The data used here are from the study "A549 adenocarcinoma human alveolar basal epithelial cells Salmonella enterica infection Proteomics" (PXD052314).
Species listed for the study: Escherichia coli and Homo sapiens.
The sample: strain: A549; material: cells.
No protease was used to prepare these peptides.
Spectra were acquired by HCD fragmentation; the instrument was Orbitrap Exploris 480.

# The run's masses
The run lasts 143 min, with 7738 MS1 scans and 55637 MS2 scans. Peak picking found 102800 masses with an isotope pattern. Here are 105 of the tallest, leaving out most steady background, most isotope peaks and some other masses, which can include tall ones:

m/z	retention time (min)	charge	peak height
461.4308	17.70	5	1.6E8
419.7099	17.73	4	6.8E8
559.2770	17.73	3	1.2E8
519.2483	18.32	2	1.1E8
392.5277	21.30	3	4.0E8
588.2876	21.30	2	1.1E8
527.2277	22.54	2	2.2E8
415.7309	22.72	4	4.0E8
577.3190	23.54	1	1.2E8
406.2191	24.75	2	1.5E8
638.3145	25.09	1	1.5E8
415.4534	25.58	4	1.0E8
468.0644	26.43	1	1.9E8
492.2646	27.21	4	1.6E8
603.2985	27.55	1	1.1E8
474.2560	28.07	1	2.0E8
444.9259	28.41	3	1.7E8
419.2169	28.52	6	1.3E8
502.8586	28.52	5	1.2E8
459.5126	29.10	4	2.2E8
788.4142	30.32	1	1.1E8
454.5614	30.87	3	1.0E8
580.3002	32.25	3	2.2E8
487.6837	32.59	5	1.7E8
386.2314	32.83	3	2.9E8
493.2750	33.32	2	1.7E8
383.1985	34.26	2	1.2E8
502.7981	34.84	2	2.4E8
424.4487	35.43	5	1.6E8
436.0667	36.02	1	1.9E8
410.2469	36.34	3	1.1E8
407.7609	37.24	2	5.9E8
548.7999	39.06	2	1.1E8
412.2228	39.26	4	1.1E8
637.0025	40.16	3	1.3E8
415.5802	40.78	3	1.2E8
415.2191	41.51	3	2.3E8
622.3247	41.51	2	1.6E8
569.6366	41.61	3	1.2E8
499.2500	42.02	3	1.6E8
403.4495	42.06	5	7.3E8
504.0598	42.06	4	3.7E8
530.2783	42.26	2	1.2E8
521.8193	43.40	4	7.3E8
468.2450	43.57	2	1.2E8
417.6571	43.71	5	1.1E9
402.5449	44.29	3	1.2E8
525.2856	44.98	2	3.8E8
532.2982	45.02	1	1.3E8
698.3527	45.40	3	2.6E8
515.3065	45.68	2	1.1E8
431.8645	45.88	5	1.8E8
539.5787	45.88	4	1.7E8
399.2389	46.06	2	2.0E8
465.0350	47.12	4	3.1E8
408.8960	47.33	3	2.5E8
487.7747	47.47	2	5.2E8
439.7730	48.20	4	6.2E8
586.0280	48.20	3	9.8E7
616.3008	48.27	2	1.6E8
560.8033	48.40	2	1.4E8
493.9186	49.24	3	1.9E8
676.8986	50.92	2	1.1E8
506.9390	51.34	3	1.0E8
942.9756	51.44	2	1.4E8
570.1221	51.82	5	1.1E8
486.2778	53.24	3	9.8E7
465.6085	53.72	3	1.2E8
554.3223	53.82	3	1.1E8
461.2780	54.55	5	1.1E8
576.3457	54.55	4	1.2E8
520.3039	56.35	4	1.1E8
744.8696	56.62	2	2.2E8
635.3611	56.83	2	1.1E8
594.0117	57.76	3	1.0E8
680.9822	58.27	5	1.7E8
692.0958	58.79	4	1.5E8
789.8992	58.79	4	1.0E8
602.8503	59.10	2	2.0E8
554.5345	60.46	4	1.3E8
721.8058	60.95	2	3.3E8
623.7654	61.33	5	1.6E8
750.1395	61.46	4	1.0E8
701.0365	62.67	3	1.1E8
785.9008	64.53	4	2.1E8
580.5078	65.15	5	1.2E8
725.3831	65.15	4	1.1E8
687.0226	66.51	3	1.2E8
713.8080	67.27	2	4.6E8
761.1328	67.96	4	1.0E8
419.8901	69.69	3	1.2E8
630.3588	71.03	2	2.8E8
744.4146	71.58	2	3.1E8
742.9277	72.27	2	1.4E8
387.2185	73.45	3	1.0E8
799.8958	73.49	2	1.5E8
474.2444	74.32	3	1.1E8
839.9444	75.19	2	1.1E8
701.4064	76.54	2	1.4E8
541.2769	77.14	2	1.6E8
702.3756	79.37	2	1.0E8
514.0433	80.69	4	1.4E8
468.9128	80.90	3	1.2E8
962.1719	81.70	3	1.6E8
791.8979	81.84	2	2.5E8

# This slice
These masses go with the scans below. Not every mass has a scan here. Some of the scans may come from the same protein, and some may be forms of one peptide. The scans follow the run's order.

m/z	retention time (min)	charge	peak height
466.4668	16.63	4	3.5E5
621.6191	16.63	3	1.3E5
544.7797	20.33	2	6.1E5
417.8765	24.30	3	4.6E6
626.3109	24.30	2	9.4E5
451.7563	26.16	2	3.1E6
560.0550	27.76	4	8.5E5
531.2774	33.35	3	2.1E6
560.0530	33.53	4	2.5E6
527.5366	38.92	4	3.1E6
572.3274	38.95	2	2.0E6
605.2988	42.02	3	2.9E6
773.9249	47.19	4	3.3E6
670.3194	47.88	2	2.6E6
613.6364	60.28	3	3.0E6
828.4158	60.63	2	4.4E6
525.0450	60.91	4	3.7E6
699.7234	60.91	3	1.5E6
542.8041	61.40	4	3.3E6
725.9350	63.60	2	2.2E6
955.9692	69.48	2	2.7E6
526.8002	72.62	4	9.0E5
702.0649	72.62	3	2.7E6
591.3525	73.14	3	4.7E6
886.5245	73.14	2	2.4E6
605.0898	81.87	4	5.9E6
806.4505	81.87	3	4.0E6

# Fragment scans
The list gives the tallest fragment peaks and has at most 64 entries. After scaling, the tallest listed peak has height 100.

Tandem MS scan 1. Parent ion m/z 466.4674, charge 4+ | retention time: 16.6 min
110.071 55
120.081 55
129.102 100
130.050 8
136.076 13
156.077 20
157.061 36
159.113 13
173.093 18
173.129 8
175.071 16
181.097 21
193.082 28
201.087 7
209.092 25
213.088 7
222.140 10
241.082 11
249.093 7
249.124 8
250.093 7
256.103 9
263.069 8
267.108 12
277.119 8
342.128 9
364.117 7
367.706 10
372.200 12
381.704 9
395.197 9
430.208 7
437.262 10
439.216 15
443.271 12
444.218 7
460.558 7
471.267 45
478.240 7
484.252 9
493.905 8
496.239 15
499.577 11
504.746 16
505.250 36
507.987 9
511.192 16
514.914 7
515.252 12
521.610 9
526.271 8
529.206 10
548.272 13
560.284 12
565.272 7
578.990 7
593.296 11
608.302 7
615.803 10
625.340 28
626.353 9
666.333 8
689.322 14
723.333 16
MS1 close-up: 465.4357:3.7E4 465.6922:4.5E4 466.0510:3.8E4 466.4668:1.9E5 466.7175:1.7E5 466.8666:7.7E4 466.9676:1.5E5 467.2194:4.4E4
Peaks accounted for:
m/z 110.071: imm. H
m/z 120.081: imm. F
m/z 175.071: y2-H2O
m/z 193.082: y2
m/z 372.200: b3
m/z 381.704: b7++
m/z 430.208: b8-H2O++
m/z 439.216: b8++
m/z 443.271: a4
m/z 471.267: b4
m/z 496.239: b9++
m/z 560.284: b10++
m/z 625.340: b6
m/z 689.322: b12-NH3++
Top candidate: QRSVPGHDNKM[+15.9949]QFESS
P(correct): 99%
Protein: Interleukin-18 (IL18, Q14116)

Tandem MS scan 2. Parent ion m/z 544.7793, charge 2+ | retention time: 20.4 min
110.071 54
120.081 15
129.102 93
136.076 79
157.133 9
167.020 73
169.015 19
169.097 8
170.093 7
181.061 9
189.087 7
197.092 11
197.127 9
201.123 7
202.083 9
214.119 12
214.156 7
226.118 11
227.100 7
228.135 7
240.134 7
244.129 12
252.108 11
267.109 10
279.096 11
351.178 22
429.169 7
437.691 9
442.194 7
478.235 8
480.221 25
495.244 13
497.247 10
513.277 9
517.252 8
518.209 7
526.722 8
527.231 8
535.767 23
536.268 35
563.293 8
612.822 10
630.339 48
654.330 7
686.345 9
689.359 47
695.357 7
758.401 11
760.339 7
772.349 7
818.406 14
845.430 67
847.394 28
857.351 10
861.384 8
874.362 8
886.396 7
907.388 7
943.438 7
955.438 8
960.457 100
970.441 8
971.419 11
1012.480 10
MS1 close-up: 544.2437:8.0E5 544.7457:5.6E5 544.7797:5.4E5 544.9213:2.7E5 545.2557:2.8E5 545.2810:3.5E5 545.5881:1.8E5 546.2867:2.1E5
Peaks accounted for:
m/z 226.118: b2-H2O
m/z 227.100: b2-NH3
m/z 244.129: b2
m/z 442.194: b4-NH3
m/z 536.268: parent-NH3++
m/z 630.339: y6
m/z 758.401: y7
m/z 845.430: y8
m/z 943.438: y9-NH3
m/z 960.457: y9
Top candidate: KDSQPRGMAV
P(correct): 90%
Protein: Interleukin-18 (IL18, Q14116)

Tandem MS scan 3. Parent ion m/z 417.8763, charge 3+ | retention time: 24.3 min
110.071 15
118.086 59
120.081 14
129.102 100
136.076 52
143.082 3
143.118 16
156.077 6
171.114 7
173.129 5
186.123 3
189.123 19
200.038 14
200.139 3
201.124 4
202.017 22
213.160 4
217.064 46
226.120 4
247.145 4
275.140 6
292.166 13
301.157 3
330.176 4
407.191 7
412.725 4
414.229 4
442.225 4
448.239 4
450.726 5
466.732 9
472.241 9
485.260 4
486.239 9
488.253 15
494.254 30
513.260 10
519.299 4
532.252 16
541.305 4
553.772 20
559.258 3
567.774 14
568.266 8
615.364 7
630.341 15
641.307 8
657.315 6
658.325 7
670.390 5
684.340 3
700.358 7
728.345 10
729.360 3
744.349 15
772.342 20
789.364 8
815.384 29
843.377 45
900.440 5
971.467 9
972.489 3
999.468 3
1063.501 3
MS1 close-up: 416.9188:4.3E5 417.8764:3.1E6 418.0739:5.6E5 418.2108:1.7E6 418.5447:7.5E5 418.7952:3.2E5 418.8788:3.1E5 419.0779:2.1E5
Peaks accounted for:
m/z 118.086: y1
m/z 136.076: imm. Y
m/z 171.114: y2-H2O
m/z 189.123: y2
m/z 275.140: b2-NH3
m/z 292.166: b2
m/z 407.191: b3
m/z 442.225: int. PRGM
m/z 466.732: b8++
m/z 513.260: int. PRGMA
m/z 532.252: b9++
m/z 559.258: b10-NH3++
m/z 567.774: b10++
m/z 630.341: y6
m/z 1063.501: b9
Top candidate: YKDSQPRGMAV
P(correct): 95%
Protein: Interleukin-18 (IL18, Q14116)

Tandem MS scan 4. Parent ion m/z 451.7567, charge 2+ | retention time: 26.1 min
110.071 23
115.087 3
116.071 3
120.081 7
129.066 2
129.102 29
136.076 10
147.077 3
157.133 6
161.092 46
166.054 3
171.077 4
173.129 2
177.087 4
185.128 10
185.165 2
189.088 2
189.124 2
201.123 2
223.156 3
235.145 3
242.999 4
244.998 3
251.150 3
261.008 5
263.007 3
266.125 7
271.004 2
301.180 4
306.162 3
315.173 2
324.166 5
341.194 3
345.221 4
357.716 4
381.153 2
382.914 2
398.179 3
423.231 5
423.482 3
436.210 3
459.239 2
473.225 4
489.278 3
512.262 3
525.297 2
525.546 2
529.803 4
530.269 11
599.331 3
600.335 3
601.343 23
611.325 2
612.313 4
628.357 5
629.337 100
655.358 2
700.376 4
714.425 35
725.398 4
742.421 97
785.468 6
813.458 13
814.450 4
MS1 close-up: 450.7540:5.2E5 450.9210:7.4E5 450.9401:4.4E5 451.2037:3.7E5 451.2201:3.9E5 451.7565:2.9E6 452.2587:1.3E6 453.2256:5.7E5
Peaks accounted for:
m/z 157.133: int. LA-CO
m/z 161.092: y2
m/z 171.077: int. TS-H2O
m/z 185.128: int. LA
m/z 189.088: int. TS
m/z 315.173: b6++
m/z 512.262: b5-H2O
m/z 530.269: b5
m/z 601.343: a6
m/z 611.325: b6-H2O
m/z 612.313: b6-NH3
m/z 629.337: b6
m/z 714.425: a7
m/z 725.398: b7-NH3
m/z 742.421: b7
m/z 785.468: a8
m/z 813.458: b8
Top candidate: NARTSVLAA
P(correct): 99%
Protein: DNA replication licensing factor MCM4 (MCM4, P33991)

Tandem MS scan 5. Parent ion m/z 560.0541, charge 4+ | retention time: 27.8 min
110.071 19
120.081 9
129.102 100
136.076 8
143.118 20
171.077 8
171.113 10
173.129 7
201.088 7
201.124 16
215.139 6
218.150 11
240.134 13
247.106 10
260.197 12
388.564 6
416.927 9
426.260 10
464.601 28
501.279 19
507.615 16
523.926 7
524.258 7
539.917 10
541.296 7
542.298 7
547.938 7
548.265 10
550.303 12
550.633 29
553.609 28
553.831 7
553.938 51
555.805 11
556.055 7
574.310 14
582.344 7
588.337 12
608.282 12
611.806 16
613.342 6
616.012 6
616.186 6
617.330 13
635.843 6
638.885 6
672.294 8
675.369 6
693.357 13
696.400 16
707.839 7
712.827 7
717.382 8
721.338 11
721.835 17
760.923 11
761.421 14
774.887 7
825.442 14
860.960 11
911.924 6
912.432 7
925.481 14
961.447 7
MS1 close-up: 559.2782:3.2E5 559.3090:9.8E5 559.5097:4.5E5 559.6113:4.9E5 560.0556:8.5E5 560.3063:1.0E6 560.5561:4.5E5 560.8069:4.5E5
Peaks accounted for:
m/z 110.071: imm. H
m/z 260.197: y2
m/z 388.564: b10+++
m/z 426.260: b11+++
m/z 464.601: b12+++
m/z 501.279: b4
m/z 507.615: b13+++
m/z 550.633: b14+++
m/z 553.831: b9++
m/z 555.805: parent-NH3++++
m/z 556.055: parent-NH3++++ M+1
m/z 574.310: b15+++
m/z 582.344: b10++
m/z 588.337: y5
m/z 617.330: b16+++
m/z 638.885: b11++
m/z 696.400: b12++
m/z 717.382: y6
m/z 760.923: b13++
m/z 761.421: b13++ M+1
m/z 825.442: b14++
m/z 860.960: b15++
m/z 925.481: b16++
m/z 961.447: y8
Top candidate: RKTDAKRLHGLDEEAEQKL
P(correct): 98%
Protein: DNA replication licensing factor MCM4 (MCM4, P33991)

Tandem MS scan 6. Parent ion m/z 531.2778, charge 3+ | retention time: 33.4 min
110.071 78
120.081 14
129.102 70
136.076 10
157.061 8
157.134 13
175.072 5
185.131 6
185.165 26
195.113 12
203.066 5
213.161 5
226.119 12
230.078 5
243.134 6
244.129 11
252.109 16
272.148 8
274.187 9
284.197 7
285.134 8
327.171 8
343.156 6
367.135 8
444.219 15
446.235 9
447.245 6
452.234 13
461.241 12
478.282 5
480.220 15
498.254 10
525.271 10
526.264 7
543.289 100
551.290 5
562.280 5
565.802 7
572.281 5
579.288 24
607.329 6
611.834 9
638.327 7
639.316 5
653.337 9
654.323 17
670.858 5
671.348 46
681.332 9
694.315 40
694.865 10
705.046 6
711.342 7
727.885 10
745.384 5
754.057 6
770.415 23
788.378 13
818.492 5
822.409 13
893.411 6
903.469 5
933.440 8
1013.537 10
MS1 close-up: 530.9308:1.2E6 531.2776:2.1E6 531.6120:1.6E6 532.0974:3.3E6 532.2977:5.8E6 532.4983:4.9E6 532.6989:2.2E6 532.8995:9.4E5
Peaks accounted for:
m/z 110.071: imm. H
m/z 185.165: int. LV-CO
m/z 195.113: y3++
m/z 213.161: int. LV
m/z 226.119: int. QP
m/z 230.078: int. ND
m/z 244.129: int. DK
m/z 252.109: b2
m/z 272.148: y5++
m/z 274.187: y2
m/z 327.171: y6-H2O++
m/z 367.135: b3
m/z 446.235: y4
m/z 452.234: b8-H2O++
m/z 461.241: b8++
m/z 480.220: b4
m/z 525.271: b9++
m/z 526.264: y5-NH3
m/z 543.289: y5
m/z 551.290: a5
m/z 579.288: b5
m/z 653.337: y6-H2O
m/z 654.323: y6-NH3
m/z 670.858: y12++
m/z 671.348: y6
m/z 694.315: b6
m/z 727.885: y13++
m/z 770.415: y7
m/z 822.409: b7
m/z 903.469: b8-H2O
m/z 1013.537: y9
Top candidate: HNDLVDKVQPGDRV
P(correct): 99%
Protein: DNA replication licensing factor MCM4 (MCM4, P33991)

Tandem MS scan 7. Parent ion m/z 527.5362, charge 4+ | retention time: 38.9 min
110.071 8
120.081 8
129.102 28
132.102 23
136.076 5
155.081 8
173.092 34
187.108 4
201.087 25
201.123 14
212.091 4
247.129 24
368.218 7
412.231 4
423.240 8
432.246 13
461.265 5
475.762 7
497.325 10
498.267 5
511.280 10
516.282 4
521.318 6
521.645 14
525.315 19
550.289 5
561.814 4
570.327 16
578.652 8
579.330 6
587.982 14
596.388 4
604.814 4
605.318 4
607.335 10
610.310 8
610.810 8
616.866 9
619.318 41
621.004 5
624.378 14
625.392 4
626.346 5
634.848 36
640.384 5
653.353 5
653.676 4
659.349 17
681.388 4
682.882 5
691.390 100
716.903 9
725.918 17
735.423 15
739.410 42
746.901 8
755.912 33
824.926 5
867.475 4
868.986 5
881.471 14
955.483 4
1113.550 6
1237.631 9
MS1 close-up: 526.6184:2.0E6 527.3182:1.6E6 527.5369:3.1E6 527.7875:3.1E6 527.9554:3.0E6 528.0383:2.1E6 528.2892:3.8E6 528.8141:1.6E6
Peaks accounted for:
m/z 110.071: imm. H
m/z 132.102: y1
m/z 247.129: y2
m/z 368.218: b6++
m/z 412.231: int. PRTG
m/z 423.240: b7-H2O++
m/z 432.246: b7++
m/z 475.762: b8++
m/z 511.280: b9++
m/z 525.315: int. PRTGI
m/z 550.289: b15+++
m/z 587.982: b16+++
m/z 607.335: b5
m/z 610.310: b11-H2O++
m/z 610.810: b11-NH3++
m/z 619.318: b11++
m/z 621.004: b17+++
m/z 659.349: b18+++
m/z 735.423: b6
m/z 824.926: b15++
m/z 881.471: b16++
m/z 1237.631: b11
Top candidate: HREALKQSATDPRTGIVDI
P(correct): 99%
Protein: DNA replication licensing factor MCM4 (MCM4, P33991)

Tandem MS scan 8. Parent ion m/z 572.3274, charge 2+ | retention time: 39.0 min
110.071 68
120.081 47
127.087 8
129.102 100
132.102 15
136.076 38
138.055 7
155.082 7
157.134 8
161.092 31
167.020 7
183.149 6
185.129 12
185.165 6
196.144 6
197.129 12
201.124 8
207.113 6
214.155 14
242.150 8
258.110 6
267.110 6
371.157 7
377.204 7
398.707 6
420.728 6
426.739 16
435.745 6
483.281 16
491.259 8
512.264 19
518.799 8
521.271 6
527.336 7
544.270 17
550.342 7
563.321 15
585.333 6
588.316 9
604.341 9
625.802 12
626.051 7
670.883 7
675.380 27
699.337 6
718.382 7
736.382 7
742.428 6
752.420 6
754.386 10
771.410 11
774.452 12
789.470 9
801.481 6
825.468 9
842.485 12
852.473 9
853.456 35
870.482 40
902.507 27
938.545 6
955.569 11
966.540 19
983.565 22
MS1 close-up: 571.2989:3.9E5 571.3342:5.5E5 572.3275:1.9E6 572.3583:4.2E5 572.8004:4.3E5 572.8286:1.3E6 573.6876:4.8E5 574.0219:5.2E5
Compared with scan 4, this peptide measures about 241.14 Da heavier. The peaks in common include scan 4's y2. Shifted by that mass, divided by the ion's charge: scan 4's b5 to 771.410 (b7 here), b6 to 870.482 (b8 here), b6++ to 435.745 (b8++ here), b7 to 983.565 (b9 here).
Peaks accounted for:
m/z 161.092: y2
m/z 214.155: a2
m/z 242.150: b2
m/z 377.204: b7-H2O++
m/z 426.739: b8-H2O++
m/z 435.745: b8++
m/z 483.281: b9-H2O++
m/z 518.799: b10-H2O++
m/z 563.321: parent-H2O++
m/z 754.386: b7-NH3
m/z 771.410: b7
m/z 842.485: a8
m/z 852.473: b8-H2O
m/z 853.456: b8-NH3
m/z 870.482: b8
m/z 902.507: y9
m/z 955.569: a9
m/z 966.540: b9-NH3
m/z 983.565: b9
Top candidate: QLNARTSVLAA
P(correct): 90%
Protein: DNA replication licensing factor MCM4 (MCM4, P33991)

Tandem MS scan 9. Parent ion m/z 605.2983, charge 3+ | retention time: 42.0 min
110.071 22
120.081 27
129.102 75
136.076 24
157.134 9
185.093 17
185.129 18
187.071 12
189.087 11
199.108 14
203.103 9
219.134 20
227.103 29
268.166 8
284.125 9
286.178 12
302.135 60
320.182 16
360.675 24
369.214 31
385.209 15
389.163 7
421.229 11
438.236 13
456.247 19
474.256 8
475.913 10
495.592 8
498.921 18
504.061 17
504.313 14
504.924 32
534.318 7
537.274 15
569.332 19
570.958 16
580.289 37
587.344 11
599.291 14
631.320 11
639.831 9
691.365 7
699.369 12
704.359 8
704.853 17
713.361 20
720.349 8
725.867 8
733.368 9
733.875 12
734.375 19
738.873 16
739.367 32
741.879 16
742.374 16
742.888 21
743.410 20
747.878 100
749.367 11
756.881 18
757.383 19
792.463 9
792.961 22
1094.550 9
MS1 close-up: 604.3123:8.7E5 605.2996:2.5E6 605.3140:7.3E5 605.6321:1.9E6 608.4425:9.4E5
Peaks accounted for: none
Top candidate: unidentified

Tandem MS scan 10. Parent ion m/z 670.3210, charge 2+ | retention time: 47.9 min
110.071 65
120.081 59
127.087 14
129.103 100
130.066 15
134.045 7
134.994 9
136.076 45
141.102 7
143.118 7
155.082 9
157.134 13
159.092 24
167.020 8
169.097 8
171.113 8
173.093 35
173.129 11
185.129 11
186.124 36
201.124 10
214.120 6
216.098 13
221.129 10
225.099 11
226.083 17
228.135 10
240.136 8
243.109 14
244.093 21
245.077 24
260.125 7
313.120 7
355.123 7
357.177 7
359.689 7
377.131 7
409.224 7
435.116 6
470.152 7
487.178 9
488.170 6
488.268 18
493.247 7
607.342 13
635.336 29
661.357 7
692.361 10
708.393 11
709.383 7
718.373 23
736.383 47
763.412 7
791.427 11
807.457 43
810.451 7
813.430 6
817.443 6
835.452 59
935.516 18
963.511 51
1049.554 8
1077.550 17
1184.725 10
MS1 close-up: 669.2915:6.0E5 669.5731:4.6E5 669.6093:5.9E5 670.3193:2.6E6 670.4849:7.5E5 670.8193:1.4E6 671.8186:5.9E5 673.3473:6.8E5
Peaks accounted for:
m/z 120.081: imm. F
m/z 134.045: y1
m/z 245.077: y2-H2O
m/z 359.689: b6-H2O++
m/z 377.131: y3
m/z 409.224: b7-H2O++
m/z 487.178: y4-H2O
m/z 488.268: b4
m/z 493.247: int. IMFT
m/z 607.342: a5
m/z 635.336: b5
m/z 708.393: a6
m/z 718.373: b6-H2O
m/z 736.383: b6
m/z 807.457: a7
m/z 817.443: b7-H2O
m/z 835.452: b7
m/z 935.516: a8
m/z 963.511: b8
m/z 1049.554: a9
m/z 1077.550: b9
Top candidate: RSIMFTVQNED
P(correct): 99%
Protein: Interleukin-18 (IL18, Q14116)

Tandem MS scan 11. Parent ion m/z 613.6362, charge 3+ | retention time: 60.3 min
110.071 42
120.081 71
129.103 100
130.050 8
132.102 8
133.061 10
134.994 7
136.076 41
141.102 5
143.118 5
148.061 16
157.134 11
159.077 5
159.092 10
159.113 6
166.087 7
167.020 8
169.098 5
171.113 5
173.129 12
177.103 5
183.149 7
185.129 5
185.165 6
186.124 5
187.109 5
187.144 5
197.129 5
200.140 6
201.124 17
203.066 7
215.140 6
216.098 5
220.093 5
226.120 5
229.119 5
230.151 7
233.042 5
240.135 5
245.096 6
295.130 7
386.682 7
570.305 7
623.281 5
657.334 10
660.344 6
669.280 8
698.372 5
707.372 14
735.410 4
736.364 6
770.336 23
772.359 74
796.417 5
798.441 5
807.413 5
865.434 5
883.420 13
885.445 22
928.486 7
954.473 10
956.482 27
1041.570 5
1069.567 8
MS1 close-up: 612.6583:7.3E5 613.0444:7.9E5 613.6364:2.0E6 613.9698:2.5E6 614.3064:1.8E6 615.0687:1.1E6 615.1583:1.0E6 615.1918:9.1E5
Peaks accounted for:
m/z 120.081: imm. F
m/z 130.050: y1-H2O
m/z 148.061: y1
m/z 157.134: int. IA-CO
m/z 185.129: int. IA
m/z 187.144: int. IT-CO
m/z 197.129: int. IT-H2O
m/z 201.124: a2
m/z 203.066: int. SD
m/z 215.140: int. IT
m/z 216.098: int. QS
m/z 229.119: b2
m/z 230.151: int. TK
m/z 295.130: y2
m/z 386.682: b7++
m/z 570.305: b5
m/z 657.334: b6
m/z 698.372: b13-H2O++
m/z 707.372: b13++
m/z 770.336: y6
m/z 772.359: b7
m/z 883.420: y7
m/z 885.445: b8
m/z 928.486: a9
m/z 954.473: y8
m/z 956.482: b9
m/z 1041.570: a10
m/z 1069.567: b10
Top candidate: DIRGQSDIAITKDMFE
P(correct): 99%
Protein: DNA replication licensing factor MCM4 (MCM4, P33991)

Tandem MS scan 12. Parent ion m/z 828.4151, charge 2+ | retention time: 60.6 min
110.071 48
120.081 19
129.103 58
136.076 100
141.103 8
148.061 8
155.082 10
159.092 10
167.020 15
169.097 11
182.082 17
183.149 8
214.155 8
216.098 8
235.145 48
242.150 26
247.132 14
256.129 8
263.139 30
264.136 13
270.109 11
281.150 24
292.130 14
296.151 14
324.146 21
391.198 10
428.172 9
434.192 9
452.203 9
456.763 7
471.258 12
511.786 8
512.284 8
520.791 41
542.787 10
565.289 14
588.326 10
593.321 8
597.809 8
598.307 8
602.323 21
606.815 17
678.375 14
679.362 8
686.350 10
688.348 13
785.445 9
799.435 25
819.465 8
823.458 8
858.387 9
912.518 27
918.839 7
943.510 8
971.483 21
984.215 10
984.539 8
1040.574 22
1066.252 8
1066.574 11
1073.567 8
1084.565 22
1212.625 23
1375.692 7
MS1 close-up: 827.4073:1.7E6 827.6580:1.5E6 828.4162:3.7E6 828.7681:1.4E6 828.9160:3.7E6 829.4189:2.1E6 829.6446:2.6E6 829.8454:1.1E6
Peaks accounted for:
m/z 136.076: imm. Y
m/z 182.082: y1
m/z 256.129: int. PGT
m/z 263.139: y2-H2O
m/z 270.109: b3
m/z 281.150: y2
m/z 391.198: int. QYV
m/z 471.258: int. PGTSK
m/z 542.787: b11++
m/z 597.809: b12-H2O++
m/z 598.307: b12-NH3++
m/z 606.815: b12++
m/z 688.348: b13++
m/z 971.483: b10
m/z 1084.565: b11
m/z 1212.625: b12
m/z 1375.692: b13
Top candidate: GDPGTSKSQLLQYVY
P(correct): 99%
Protein: DNA replication licensing factor MCM4 (MCM4, P33991)

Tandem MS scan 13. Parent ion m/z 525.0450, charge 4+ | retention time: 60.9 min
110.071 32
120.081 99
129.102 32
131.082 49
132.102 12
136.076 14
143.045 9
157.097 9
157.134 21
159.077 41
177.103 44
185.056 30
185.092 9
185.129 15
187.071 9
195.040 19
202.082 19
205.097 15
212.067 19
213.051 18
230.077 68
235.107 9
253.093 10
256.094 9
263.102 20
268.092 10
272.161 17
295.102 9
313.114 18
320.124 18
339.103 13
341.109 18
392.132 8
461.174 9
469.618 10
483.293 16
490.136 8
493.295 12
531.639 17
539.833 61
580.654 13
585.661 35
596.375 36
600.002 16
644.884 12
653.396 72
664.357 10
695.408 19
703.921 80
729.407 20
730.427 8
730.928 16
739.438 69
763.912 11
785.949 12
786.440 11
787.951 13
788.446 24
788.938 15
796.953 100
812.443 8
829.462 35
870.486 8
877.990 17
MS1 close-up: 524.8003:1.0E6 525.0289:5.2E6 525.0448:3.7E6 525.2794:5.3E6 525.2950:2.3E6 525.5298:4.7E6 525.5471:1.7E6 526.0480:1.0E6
Peaks accounted for:
m/z 110.071: imm. H
m/z 131.082: a2
m/z 132.102: y1
m/z 136.076: imm. Y
m/z 159.077: b2
m/z 272.161: b3
m/z 585.661: y15+++
m/z 729.407: y12++
m/z 785.949: y13++
m/z 829.462: y14++
m/z 877.990: y15++
Top candidate: SALAPSIYEHEDIKKGILL
P(correct): 90%
Protein: DNA replication licensing factor MCM4 (MCM4, P33991)

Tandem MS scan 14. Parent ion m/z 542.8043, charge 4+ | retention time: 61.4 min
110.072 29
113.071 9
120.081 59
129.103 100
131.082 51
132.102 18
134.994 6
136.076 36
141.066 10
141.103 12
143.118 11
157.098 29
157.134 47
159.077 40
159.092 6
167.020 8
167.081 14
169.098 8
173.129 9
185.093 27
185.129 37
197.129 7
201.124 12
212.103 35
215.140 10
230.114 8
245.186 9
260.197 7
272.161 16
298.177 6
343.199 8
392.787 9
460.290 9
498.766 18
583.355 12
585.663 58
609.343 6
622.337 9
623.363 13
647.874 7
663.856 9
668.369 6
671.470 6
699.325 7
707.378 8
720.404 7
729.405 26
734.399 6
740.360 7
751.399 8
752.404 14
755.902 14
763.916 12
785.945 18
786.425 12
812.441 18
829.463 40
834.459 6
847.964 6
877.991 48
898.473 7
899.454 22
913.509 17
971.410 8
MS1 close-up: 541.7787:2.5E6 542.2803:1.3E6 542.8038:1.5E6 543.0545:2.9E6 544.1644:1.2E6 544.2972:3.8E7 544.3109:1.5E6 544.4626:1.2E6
Against scan 13, this peptide measures about 71.04 Da heavier. Recurring here: that scan's y1, y12++, y13++, y14++, y15++ and y15+++. Moved by the same mass: that scan's b2 to 230.114 (b3 here), b3 to 343.199 (b4 here).
Peaks accounted for:
m/z 110.072: imm. H
m/z 131.082: a2
m/z 132.102: y1
m/z 136.076: imm. Y
m/z 141.066: b2-H2O
m/z 141.103: int. AP-CO
m/z 157.098: int. PS-CO
m/z 157.134: int. AL-CO
m/z 159.077: b2
m/z 167.081: int. PS-H2O
m/z 169.098: int. AP
m/z 173.129: int. SI-CO
m/z 185.093: int. PS
m/z 185.129: int. AL
m/z 201.124: int. SI
m/z 212.103: b3-H2O
m/z 230.114: b3
m/z 245.186: y2
m/z 272.161: int. SAL
m/z 298.177: int. PSI
m/z 343.199: b4
m/z 392.787: y7++
m/z 583.355: y10++
m/z 585.663: y15+++
m/z 609.343: y16+++
m/z 647.874: y11++
m/z 720.404: y12-H2O++
m/z 729.405: y12++
m/z 740.360: b14-H2O++
m/z 785.945: y13++
m/z 829.463: y14++
m/z 877.991: y15++
m/z 913.509: y16++
Top candidate: ASALAPSIYEHEDIKKGILL
P(correct): 99%
Protein: DNA replication licensing factor MCM4 (MCM4, P33991)

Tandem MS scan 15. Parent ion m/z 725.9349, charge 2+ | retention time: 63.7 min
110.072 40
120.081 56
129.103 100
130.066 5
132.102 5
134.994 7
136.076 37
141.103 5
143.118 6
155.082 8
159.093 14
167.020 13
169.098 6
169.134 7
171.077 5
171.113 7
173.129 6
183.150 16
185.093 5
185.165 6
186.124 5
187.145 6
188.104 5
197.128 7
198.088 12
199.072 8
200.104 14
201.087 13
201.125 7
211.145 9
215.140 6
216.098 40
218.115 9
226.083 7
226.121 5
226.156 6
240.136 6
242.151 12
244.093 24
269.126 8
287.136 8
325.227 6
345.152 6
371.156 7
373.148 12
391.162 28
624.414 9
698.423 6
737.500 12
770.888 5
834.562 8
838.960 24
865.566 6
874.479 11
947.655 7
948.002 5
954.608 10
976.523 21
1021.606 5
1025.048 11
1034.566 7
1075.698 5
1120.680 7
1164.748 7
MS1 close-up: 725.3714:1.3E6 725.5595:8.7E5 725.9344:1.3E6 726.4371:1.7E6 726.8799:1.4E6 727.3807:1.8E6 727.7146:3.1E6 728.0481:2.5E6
Peaks accounted for:
m/z 188.104: a2
m/z 198.088: b2-H2O
m/z 199.072: b2-NH3
m/z 200.104: y2-H2O
m/z 201.087: y2-NH3
m/z 216.098: b2
m/z 218.115: y2
m/z 269.126: b3-H2O
m/z 287.136: b3
m/z 954.608: y9
m/z 1021.606: b10
m/z 1120.680: b11
m/z 1164.748: y11
Top candidate: NTAPLPVKSIVLQA
P(correct): 90%
Protein: ADP-ribosylation factor-binding protein GGA3 (GGA3, Q9NZ52)

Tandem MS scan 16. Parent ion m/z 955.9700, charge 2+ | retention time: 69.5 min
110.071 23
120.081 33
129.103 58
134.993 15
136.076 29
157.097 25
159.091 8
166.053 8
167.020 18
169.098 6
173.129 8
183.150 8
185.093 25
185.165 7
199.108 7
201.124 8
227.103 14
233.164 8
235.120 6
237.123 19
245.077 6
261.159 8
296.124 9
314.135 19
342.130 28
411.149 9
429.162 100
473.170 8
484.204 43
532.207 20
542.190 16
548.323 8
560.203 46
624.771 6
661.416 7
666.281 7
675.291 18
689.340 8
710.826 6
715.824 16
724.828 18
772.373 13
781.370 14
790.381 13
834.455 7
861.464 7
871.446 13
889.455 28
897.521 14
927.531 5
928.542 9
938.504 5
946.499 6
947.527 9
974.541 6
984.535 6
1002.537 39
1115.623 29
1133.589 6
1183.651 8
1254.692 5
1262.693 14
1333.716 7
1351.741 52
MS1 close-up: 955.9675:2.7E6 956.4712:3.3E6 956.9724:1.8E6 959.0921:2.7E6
Peaks accounted for:
m/z 110.071: imm. H
m/z 120.081: imm. F
m/z 157.097: a2
m/z 169.098: int. PA
m/z 173.129: int. TV-CO
m/z 185.093: b2
m/z 199.108: int. TP
m/z 201.124: int. TV
m/z 227.103: int. PE
m/z 233.164: int. LF-CO
m/z 235.120: int. PH
m/z 237.123: y2
m/z 245.077: int. ED
m/z 261.159: int. LF
m/z 296.124: b3-H2O
m/z 314.135: b3
m/z 342.130: int. PED
m/z 411.149: b4-H2O
m/z 429.162: b4
m/z 473.170: int. PEDM
m/z 532.207: a5
m/z 542.190: b5-H2O
m/z 548.323: int. PHTVI
m/z 560.203: b5
m/z 624.771: b12++
m/z 675.291: b13++
m/z 715.824: b14-H2O++
m/z 724.828: b14++
m/z 781.370: b15++
m/z 897.521: y8
m/z 1183.651: y11
m/z 1254.692: y12
m/z 1351.741: y13
Top candidate: SPEDMPAGQTPHTVILFA
P(correct): 99%
Protein: DNA replication licensing factor MCM4 (MCM4, P33991)

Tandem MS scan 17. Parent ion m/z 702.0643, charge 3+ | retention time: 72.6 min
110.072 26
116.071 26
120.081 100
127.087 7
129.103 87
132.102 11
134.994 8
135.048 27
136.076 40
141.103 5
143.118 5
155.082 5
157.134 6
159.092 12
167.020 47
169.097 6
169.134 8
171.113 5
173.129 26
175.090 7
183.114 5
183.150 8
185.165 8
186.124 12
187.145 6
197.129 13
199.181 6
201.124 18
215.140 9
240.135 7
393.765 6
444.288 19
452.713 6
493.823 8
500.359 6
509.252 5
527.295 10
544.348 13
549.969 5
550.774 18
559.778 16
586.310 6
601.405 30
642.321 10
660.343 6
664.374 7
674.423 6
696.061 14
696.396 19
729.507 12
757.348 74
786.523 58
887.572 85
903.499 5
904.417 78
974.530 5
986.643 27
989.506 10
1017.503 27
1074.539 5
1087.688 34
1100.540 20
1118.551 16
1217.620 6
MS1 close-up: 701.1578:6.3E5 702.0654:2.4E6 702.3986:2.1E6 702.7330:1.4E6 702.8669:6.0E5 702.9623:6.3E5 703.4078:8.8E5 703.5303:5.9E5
Peaks accounted for:
m/z 120.081: imm. F
m/z 132.102: y1
m/z 173.129: int. TV-CO
m/z 183.114: int. TV-H2O
m/z 186.124: int. GK
m/z 187.145: int. LT-CO
m/z 197.129: int. LT-H2O
m/z 201.124: int. TV
m/z 215.140: int. LT
m/z 393.765: y7++
m/z 444.288: y8++
m/z 452.713: b8++
m/z 493.823: y9++
m/z 500.359: y4
m/z 509.252: b9++
m/z 527.295: b5
m/z 544.348: y10++
m/z 550.774: b10-H2O++
m/z 559.778: b10++
m/z 601.405: y5
m/z 642.321: b6
m/z 674.423: y12++
m/z 696.061: parent-H2O+++
m/z 696.396: parent-NH3+++
m/z 729.507: y6
m/z 757.348: b7
m/z 786.523: y7
m/z 887.572: y8
m/z 904.417: b8
m/z 986.643: y9
m/z 989.506: a9
m/z 1017.503: b9
m/z 1087.688: y10
m/z 1100.540: b10-H2O
m/z 1118.551: b10
m/z 1217.620: b11
Top candidate: RALADDDFLTVTGKTVRLL
P(correct): 99%
Protein: DNA replication licensing factor MCM4 (MCM4, P33991)

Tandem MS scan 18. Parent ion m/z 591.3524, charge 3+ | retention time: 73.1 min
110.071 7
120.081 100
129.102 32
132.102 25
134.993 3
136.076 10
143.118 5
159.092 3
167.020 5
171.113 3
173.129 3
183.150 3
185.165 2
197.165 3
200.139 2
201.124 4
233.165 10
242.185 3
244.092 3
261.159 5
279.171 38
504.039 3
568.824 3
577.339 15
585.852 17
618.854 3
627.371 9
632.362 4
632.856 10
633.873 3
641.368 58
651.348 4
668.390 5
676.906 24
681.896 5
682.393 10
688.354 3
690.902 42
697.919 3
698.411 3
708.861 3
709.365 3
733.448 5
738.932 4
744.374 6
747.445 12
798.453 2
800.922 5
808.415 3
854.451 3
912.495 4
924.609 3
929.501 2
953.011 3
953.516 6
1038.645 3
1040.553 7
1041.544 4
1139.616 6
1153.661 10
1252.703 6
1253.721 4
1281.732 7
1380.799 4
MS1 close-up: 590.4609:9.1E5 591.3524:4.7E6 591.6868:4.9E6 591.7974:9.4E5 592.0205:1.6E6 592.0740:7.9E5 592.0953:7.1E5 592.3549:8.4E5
Peaks accounted for:
m/z 120.081: imm. F
m/z 132.102: y1
m/z 173.129: int. LS-CO
m/z 201.124: int. LS
m/z 242.185: b2
m/z 244.092: int. DQ
m/z 261.159: y2-H2O
m/z 279.171: y2
m/z 568.824: b10-NH3++
m/z 577.339: b10++
m/z 632.362: b11-H2O++
m/z 632.856: b11-NH3++
m/z 641.368: b11++
m/z 681.896: b12-H2O++
m/z 682.393: b12-NH3++
m/z 690.902: b12++
m/z 738.932: b13-NH3++
m/z 747.445: b13++
m/z 1038.645: b9
m/z 1153.661: b10
m/z 1281.732: b11
m/z 1380.799: b12
Top candidate: KLSVIRNLNDQVLFI
P(correct): 99%
Protein: Interleukin-18 (IL18, Q14116)

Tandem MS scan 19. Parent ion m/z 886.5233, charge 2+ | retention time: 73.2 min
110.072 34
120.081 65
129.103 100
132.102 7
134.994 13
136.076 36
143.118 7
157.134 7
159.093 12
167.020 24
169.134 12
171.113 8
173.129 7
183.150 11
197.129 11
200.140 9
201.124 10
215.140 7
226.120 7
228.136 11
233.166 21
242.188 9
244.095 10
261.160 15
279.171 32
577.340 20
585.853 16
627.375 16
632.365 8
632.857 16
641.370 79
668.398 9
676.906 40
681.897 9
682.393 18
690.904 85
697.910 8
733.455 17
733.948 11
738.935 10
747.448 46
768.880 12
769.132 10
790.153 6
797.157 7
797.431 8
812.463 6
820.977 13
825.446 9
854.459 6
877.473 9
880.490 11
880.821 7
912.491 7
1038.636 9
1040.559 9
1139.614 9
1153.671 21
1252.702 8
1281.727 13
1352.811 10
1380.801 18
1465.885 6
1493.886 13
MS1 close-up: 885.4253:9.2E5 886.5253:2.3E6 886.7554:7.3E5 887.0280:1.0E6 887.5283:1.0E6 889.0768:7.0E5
Same neutral mass as scan 18, at another charge and at about the same time. The peaks in common include scan 18's b10++, b11, b11++, b12, b12++, b13++, y1 and y2.
Peaks accounted for:
m/z 120.081: imm. F
m/z 132.102: y1
m/z 173.129: int. LS-CO
m/z 200.140: int. NL-CO
m/z 201.124: int. LS
m/z 228.136: int. NL
m/z 242.188: b2
m/z 244.095: int. DQ
m/z 261.160: y2-H2O
m/z 279.171: y2
m/z 577.340: b10++
m/z 632.365: b11-H2O++
m/z 632.857: b11-NH3++
m/z 641.370: b11++
m/z 681.897: b12-H2O++
m/z 682.393: b12-NH3++
m/z 690.904: b12++
m/z 738.935: b13-NH3++
m/z 747.448: b13++
m/z 812.463: b14-NH3++
m/z 820.977: b14++
m/z 1038.636: b9
m/z 1153.671: b10
m/z 1281.727: b11
m/z 1352.811: a12
m/z 1380.801: b12
m/z 1465.885: a13
m/z 1493.886: b13
Top candidate: KLSVIRNLNDQVLFI
P(correct): 99%
Protein: Interleukin-18 (IL18, Q14116)

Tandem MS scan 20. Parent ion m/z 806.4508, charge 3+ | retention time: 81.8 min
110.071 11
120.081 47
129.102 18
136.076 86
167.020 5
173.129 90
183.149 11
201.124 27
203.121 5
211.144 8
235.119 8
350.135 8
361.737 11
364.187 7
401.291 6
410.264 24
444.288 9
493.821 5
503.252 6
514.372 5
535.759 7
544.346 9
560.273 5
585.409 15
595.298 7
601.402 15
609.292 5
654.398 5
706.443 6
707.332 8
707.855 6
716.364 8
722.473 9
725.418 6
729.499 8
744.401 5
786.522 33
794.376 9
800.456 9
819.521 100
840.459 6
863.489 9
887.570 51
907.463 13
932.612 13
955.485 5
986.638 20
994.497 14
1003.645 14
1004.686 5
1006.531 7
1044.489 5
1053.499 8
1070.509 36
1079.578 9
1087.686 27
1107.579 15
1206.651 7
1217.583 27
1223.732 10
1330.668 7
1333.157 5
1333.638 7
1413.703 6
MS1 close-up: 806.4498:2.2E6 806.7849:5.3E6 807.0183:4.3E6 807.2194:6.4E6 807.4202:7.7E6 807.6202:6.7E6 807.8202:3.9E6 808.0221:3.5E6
Against scan 17, the neutral mass is about 313.16 Da heavier. Shared peaks include scan 17's y6, y7, y8, y8++, y9, y9++, y10 and y10++. Moved by the same mass, divided by the ion's charge: that scan's b5 to 840.459 (b8 here), b6 to 955.485 (b9 here), b7 to 1070.509 (b10 here), b8 to 1217.583 (b11 here), b8++ to 609.292 (b11++ here).
Peaks accounted for:
m/z 120.081: imm. F
m/z 401.291: y3
m/z 444.288: y8++
m/z 493.821: y9++
m/z 535.759: b10++
m/z 544.346: y10++
m/z 601.402: y5
m/z 609.292: b11++
m/z 654.398: b6
m/z 716.364: b13++
m/z 729.499: y6
m/z 786.522: y7
m/z 800.456: parent-H2O+++
m/z 840.459: b8
m/z 887.570: y8
m/z 955.485: b9
m/z 986.638: y9
m/z 1070.509: b10
m/z 1087.686: y10
m/z 1217.583: b11
m/z 1330.668: b12
m/z 1413.703: b13-H2O
Top candidate: EALRALADDDFLTVTGKTVRLL
P(correct): 99%
Protein: DNA replication licensing factor MCM4 (MCM4, P33991)

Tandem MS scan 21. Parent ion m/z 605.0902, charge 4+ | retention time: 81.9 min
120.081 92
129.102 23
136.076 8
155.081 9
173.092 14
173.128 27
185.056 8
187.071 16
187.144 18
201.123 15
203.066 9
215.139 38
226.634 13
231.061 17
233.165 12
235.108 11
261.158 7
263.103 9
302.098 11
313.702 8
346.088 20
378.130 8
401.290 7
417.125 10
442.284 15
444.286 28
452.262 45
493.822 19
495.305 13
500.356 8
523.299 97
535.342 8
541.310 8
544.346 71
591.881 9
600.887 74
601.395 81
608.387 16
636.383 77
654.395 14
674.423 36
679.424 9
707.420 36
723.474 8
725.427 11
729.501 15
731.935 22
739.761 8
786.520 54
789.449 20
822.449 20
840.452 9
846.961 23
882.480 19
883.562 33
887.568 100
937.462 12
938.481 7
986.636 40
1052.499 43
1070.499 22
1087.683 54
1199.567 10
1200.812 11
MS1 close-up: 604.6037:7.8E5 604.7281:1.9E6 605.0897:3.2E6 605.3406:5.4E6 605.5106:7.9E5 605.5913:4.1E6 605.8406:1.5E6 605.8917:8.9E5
Same neutral mass as scan 20, at another charge and at about the same time. Recurring here: that scan's y6, y7, y8, y8++, y9, y9++, y10 and y10++.
Peaks accounted for:
m/z 120.081: imm. F
m/z 173.092: a2
m/z 173.128: int. TV-CO
m/z 187.071: int. AD
m/z 187.144: int. LT-CO
m/z 201.123: int. TV
m/z 203.066: int. DD-CO
m/z 215.139: int. LT
m/z 226.634: b4-H2O++
m/z 231.061: int. DD
m/z 233.165: int. FL-CO
m/z 235.108: int. DF-CO
m/z 261.158: int. FL
m/z 263.103: int. DF
m/z 302.098: int. ADD
m/z 346.088: int. DDD
m/z 378.130: int. DDF
m/z 401.290: y3
m/z 417.125: int. ADDD
m/z 444.286: y8++
m/z 452.262: b4-H2O
m/z 493.822: y9++
m/z 500.356: y4
m/z 523.299: b5-H2O
m/z 535.342: y10-H2O++
m/z 541.310: b5
m/z 544.346: y10++
m/z 591.881: y11-H2O++
m/z 600.887: y11++
m/z 601.395: y11++ M+1
m/z 636.383: b6-H2O
m/z 654.395: b6
m/z 674.423: y12++
m/z 707.420: b7-H2O
m/z 725.427: b7
m/z 729.501: y6
m/z 731.935: y13++
m/z 739.761: y20+++
m/z 786.520: y7
m/z 789.449: y14++
m/z 822.449: b8-H2O
m/z 840.452: b8
m/z 846.961: y15++
m/z 882.480: y16++
m/z 887.568: y8
m/z 986.636: y9
m/z 1052.499: b10-H2O
m/z 1087.683: y10
m/z 1199.567: b11-H2O
Top candidate: EALRALADDDFLTVTGKTVRLL
P(correct): 99%
Protein: DNA replication licensing factor MCM4 (MCM4, P33991)

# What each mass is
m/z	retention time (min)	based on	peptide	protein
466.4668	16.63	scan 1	QRSVPGHDNKM[+15.9949]QFESS	IL18
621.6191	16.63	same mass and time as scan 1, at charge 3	QRSVPGHDNKM[+15.9949]QFESS	IL18
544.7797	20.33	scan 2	KDSQPRGMAV	IL18
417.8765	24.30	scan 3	YKDSQPRGMAV	IL18
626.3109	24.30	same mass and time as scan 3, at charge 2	YKDSQPRGMAV	IL18
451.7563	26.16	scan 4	NARTSVLAA	MCM4
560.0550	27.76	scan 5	RKTDAKRLHGLDEEAEQKL	MCM4
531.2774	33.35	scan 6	HNDLVDKVQPGDRV	MCM4
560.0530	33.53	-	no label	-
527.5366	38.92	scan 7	HREALKQSATDPRTGIVDI	MCM4
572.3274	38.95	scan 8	QLNARTSVLAA	MCM4
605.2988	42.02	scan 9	no label	-
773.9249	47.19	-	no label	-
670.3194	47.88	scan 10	RSIMFTVQNED	IL18
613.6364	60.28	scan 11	DIRGQSDIAITKDMFE	MCM4
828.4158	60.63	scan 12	GDPGTSKSQLLQYVY	MCM4
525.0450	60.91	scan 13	SALAPSIYEHEDIKKGILL	MCM4
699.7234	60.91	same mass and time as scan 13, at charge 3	SALAPSIYEHEDIKKGILL	MCM4
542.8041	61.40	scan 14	ASALAPSIYEHEDIKKGILL	MCM4
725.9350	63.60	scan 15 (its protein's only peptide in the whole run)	NTAPLPVKSIVLQA	GGA3 (rests on one peptide)
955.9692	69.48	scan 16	SPEDMPAGQTPHTVILFA	MCM4
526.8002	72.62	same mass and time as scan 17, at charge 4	RALADDDFLTVTGKTVRLL	MCM4
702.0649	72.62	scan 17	RALADDDFLTVTGKTVRLL	MCM4
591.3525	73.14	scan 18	KLSVIRNLNDQVLFI	IL18
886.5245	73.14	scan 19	KLSVIRNLNDQVLFI	IL18
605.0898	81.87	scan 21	EALRALADDDFLTVTGKTVRLL	MCM4
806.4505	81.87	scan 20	EALRALADDDFLTVTGKTVRLL	MCM4

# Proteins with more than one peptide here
- Scans 1, 2, 3, 10, 18 and 19: 5 peptides of Interleukin-18 (IL18, Q14116). These scans cover residues 44-58, 88-98, 139-154 and 183-193 of its 193 residues.
- Scans 4, 5, 6, 7, 8, 11, 12, 13, 14, 16, 17, 20 and 21: 12 peptides of DNA replication licensing factor MCM4 (MCM4, P33991). These scans cover residues 357-388, 422-440, 463-482, 510-524, 606-616, 765-783 and 826-863 of its 863 residues.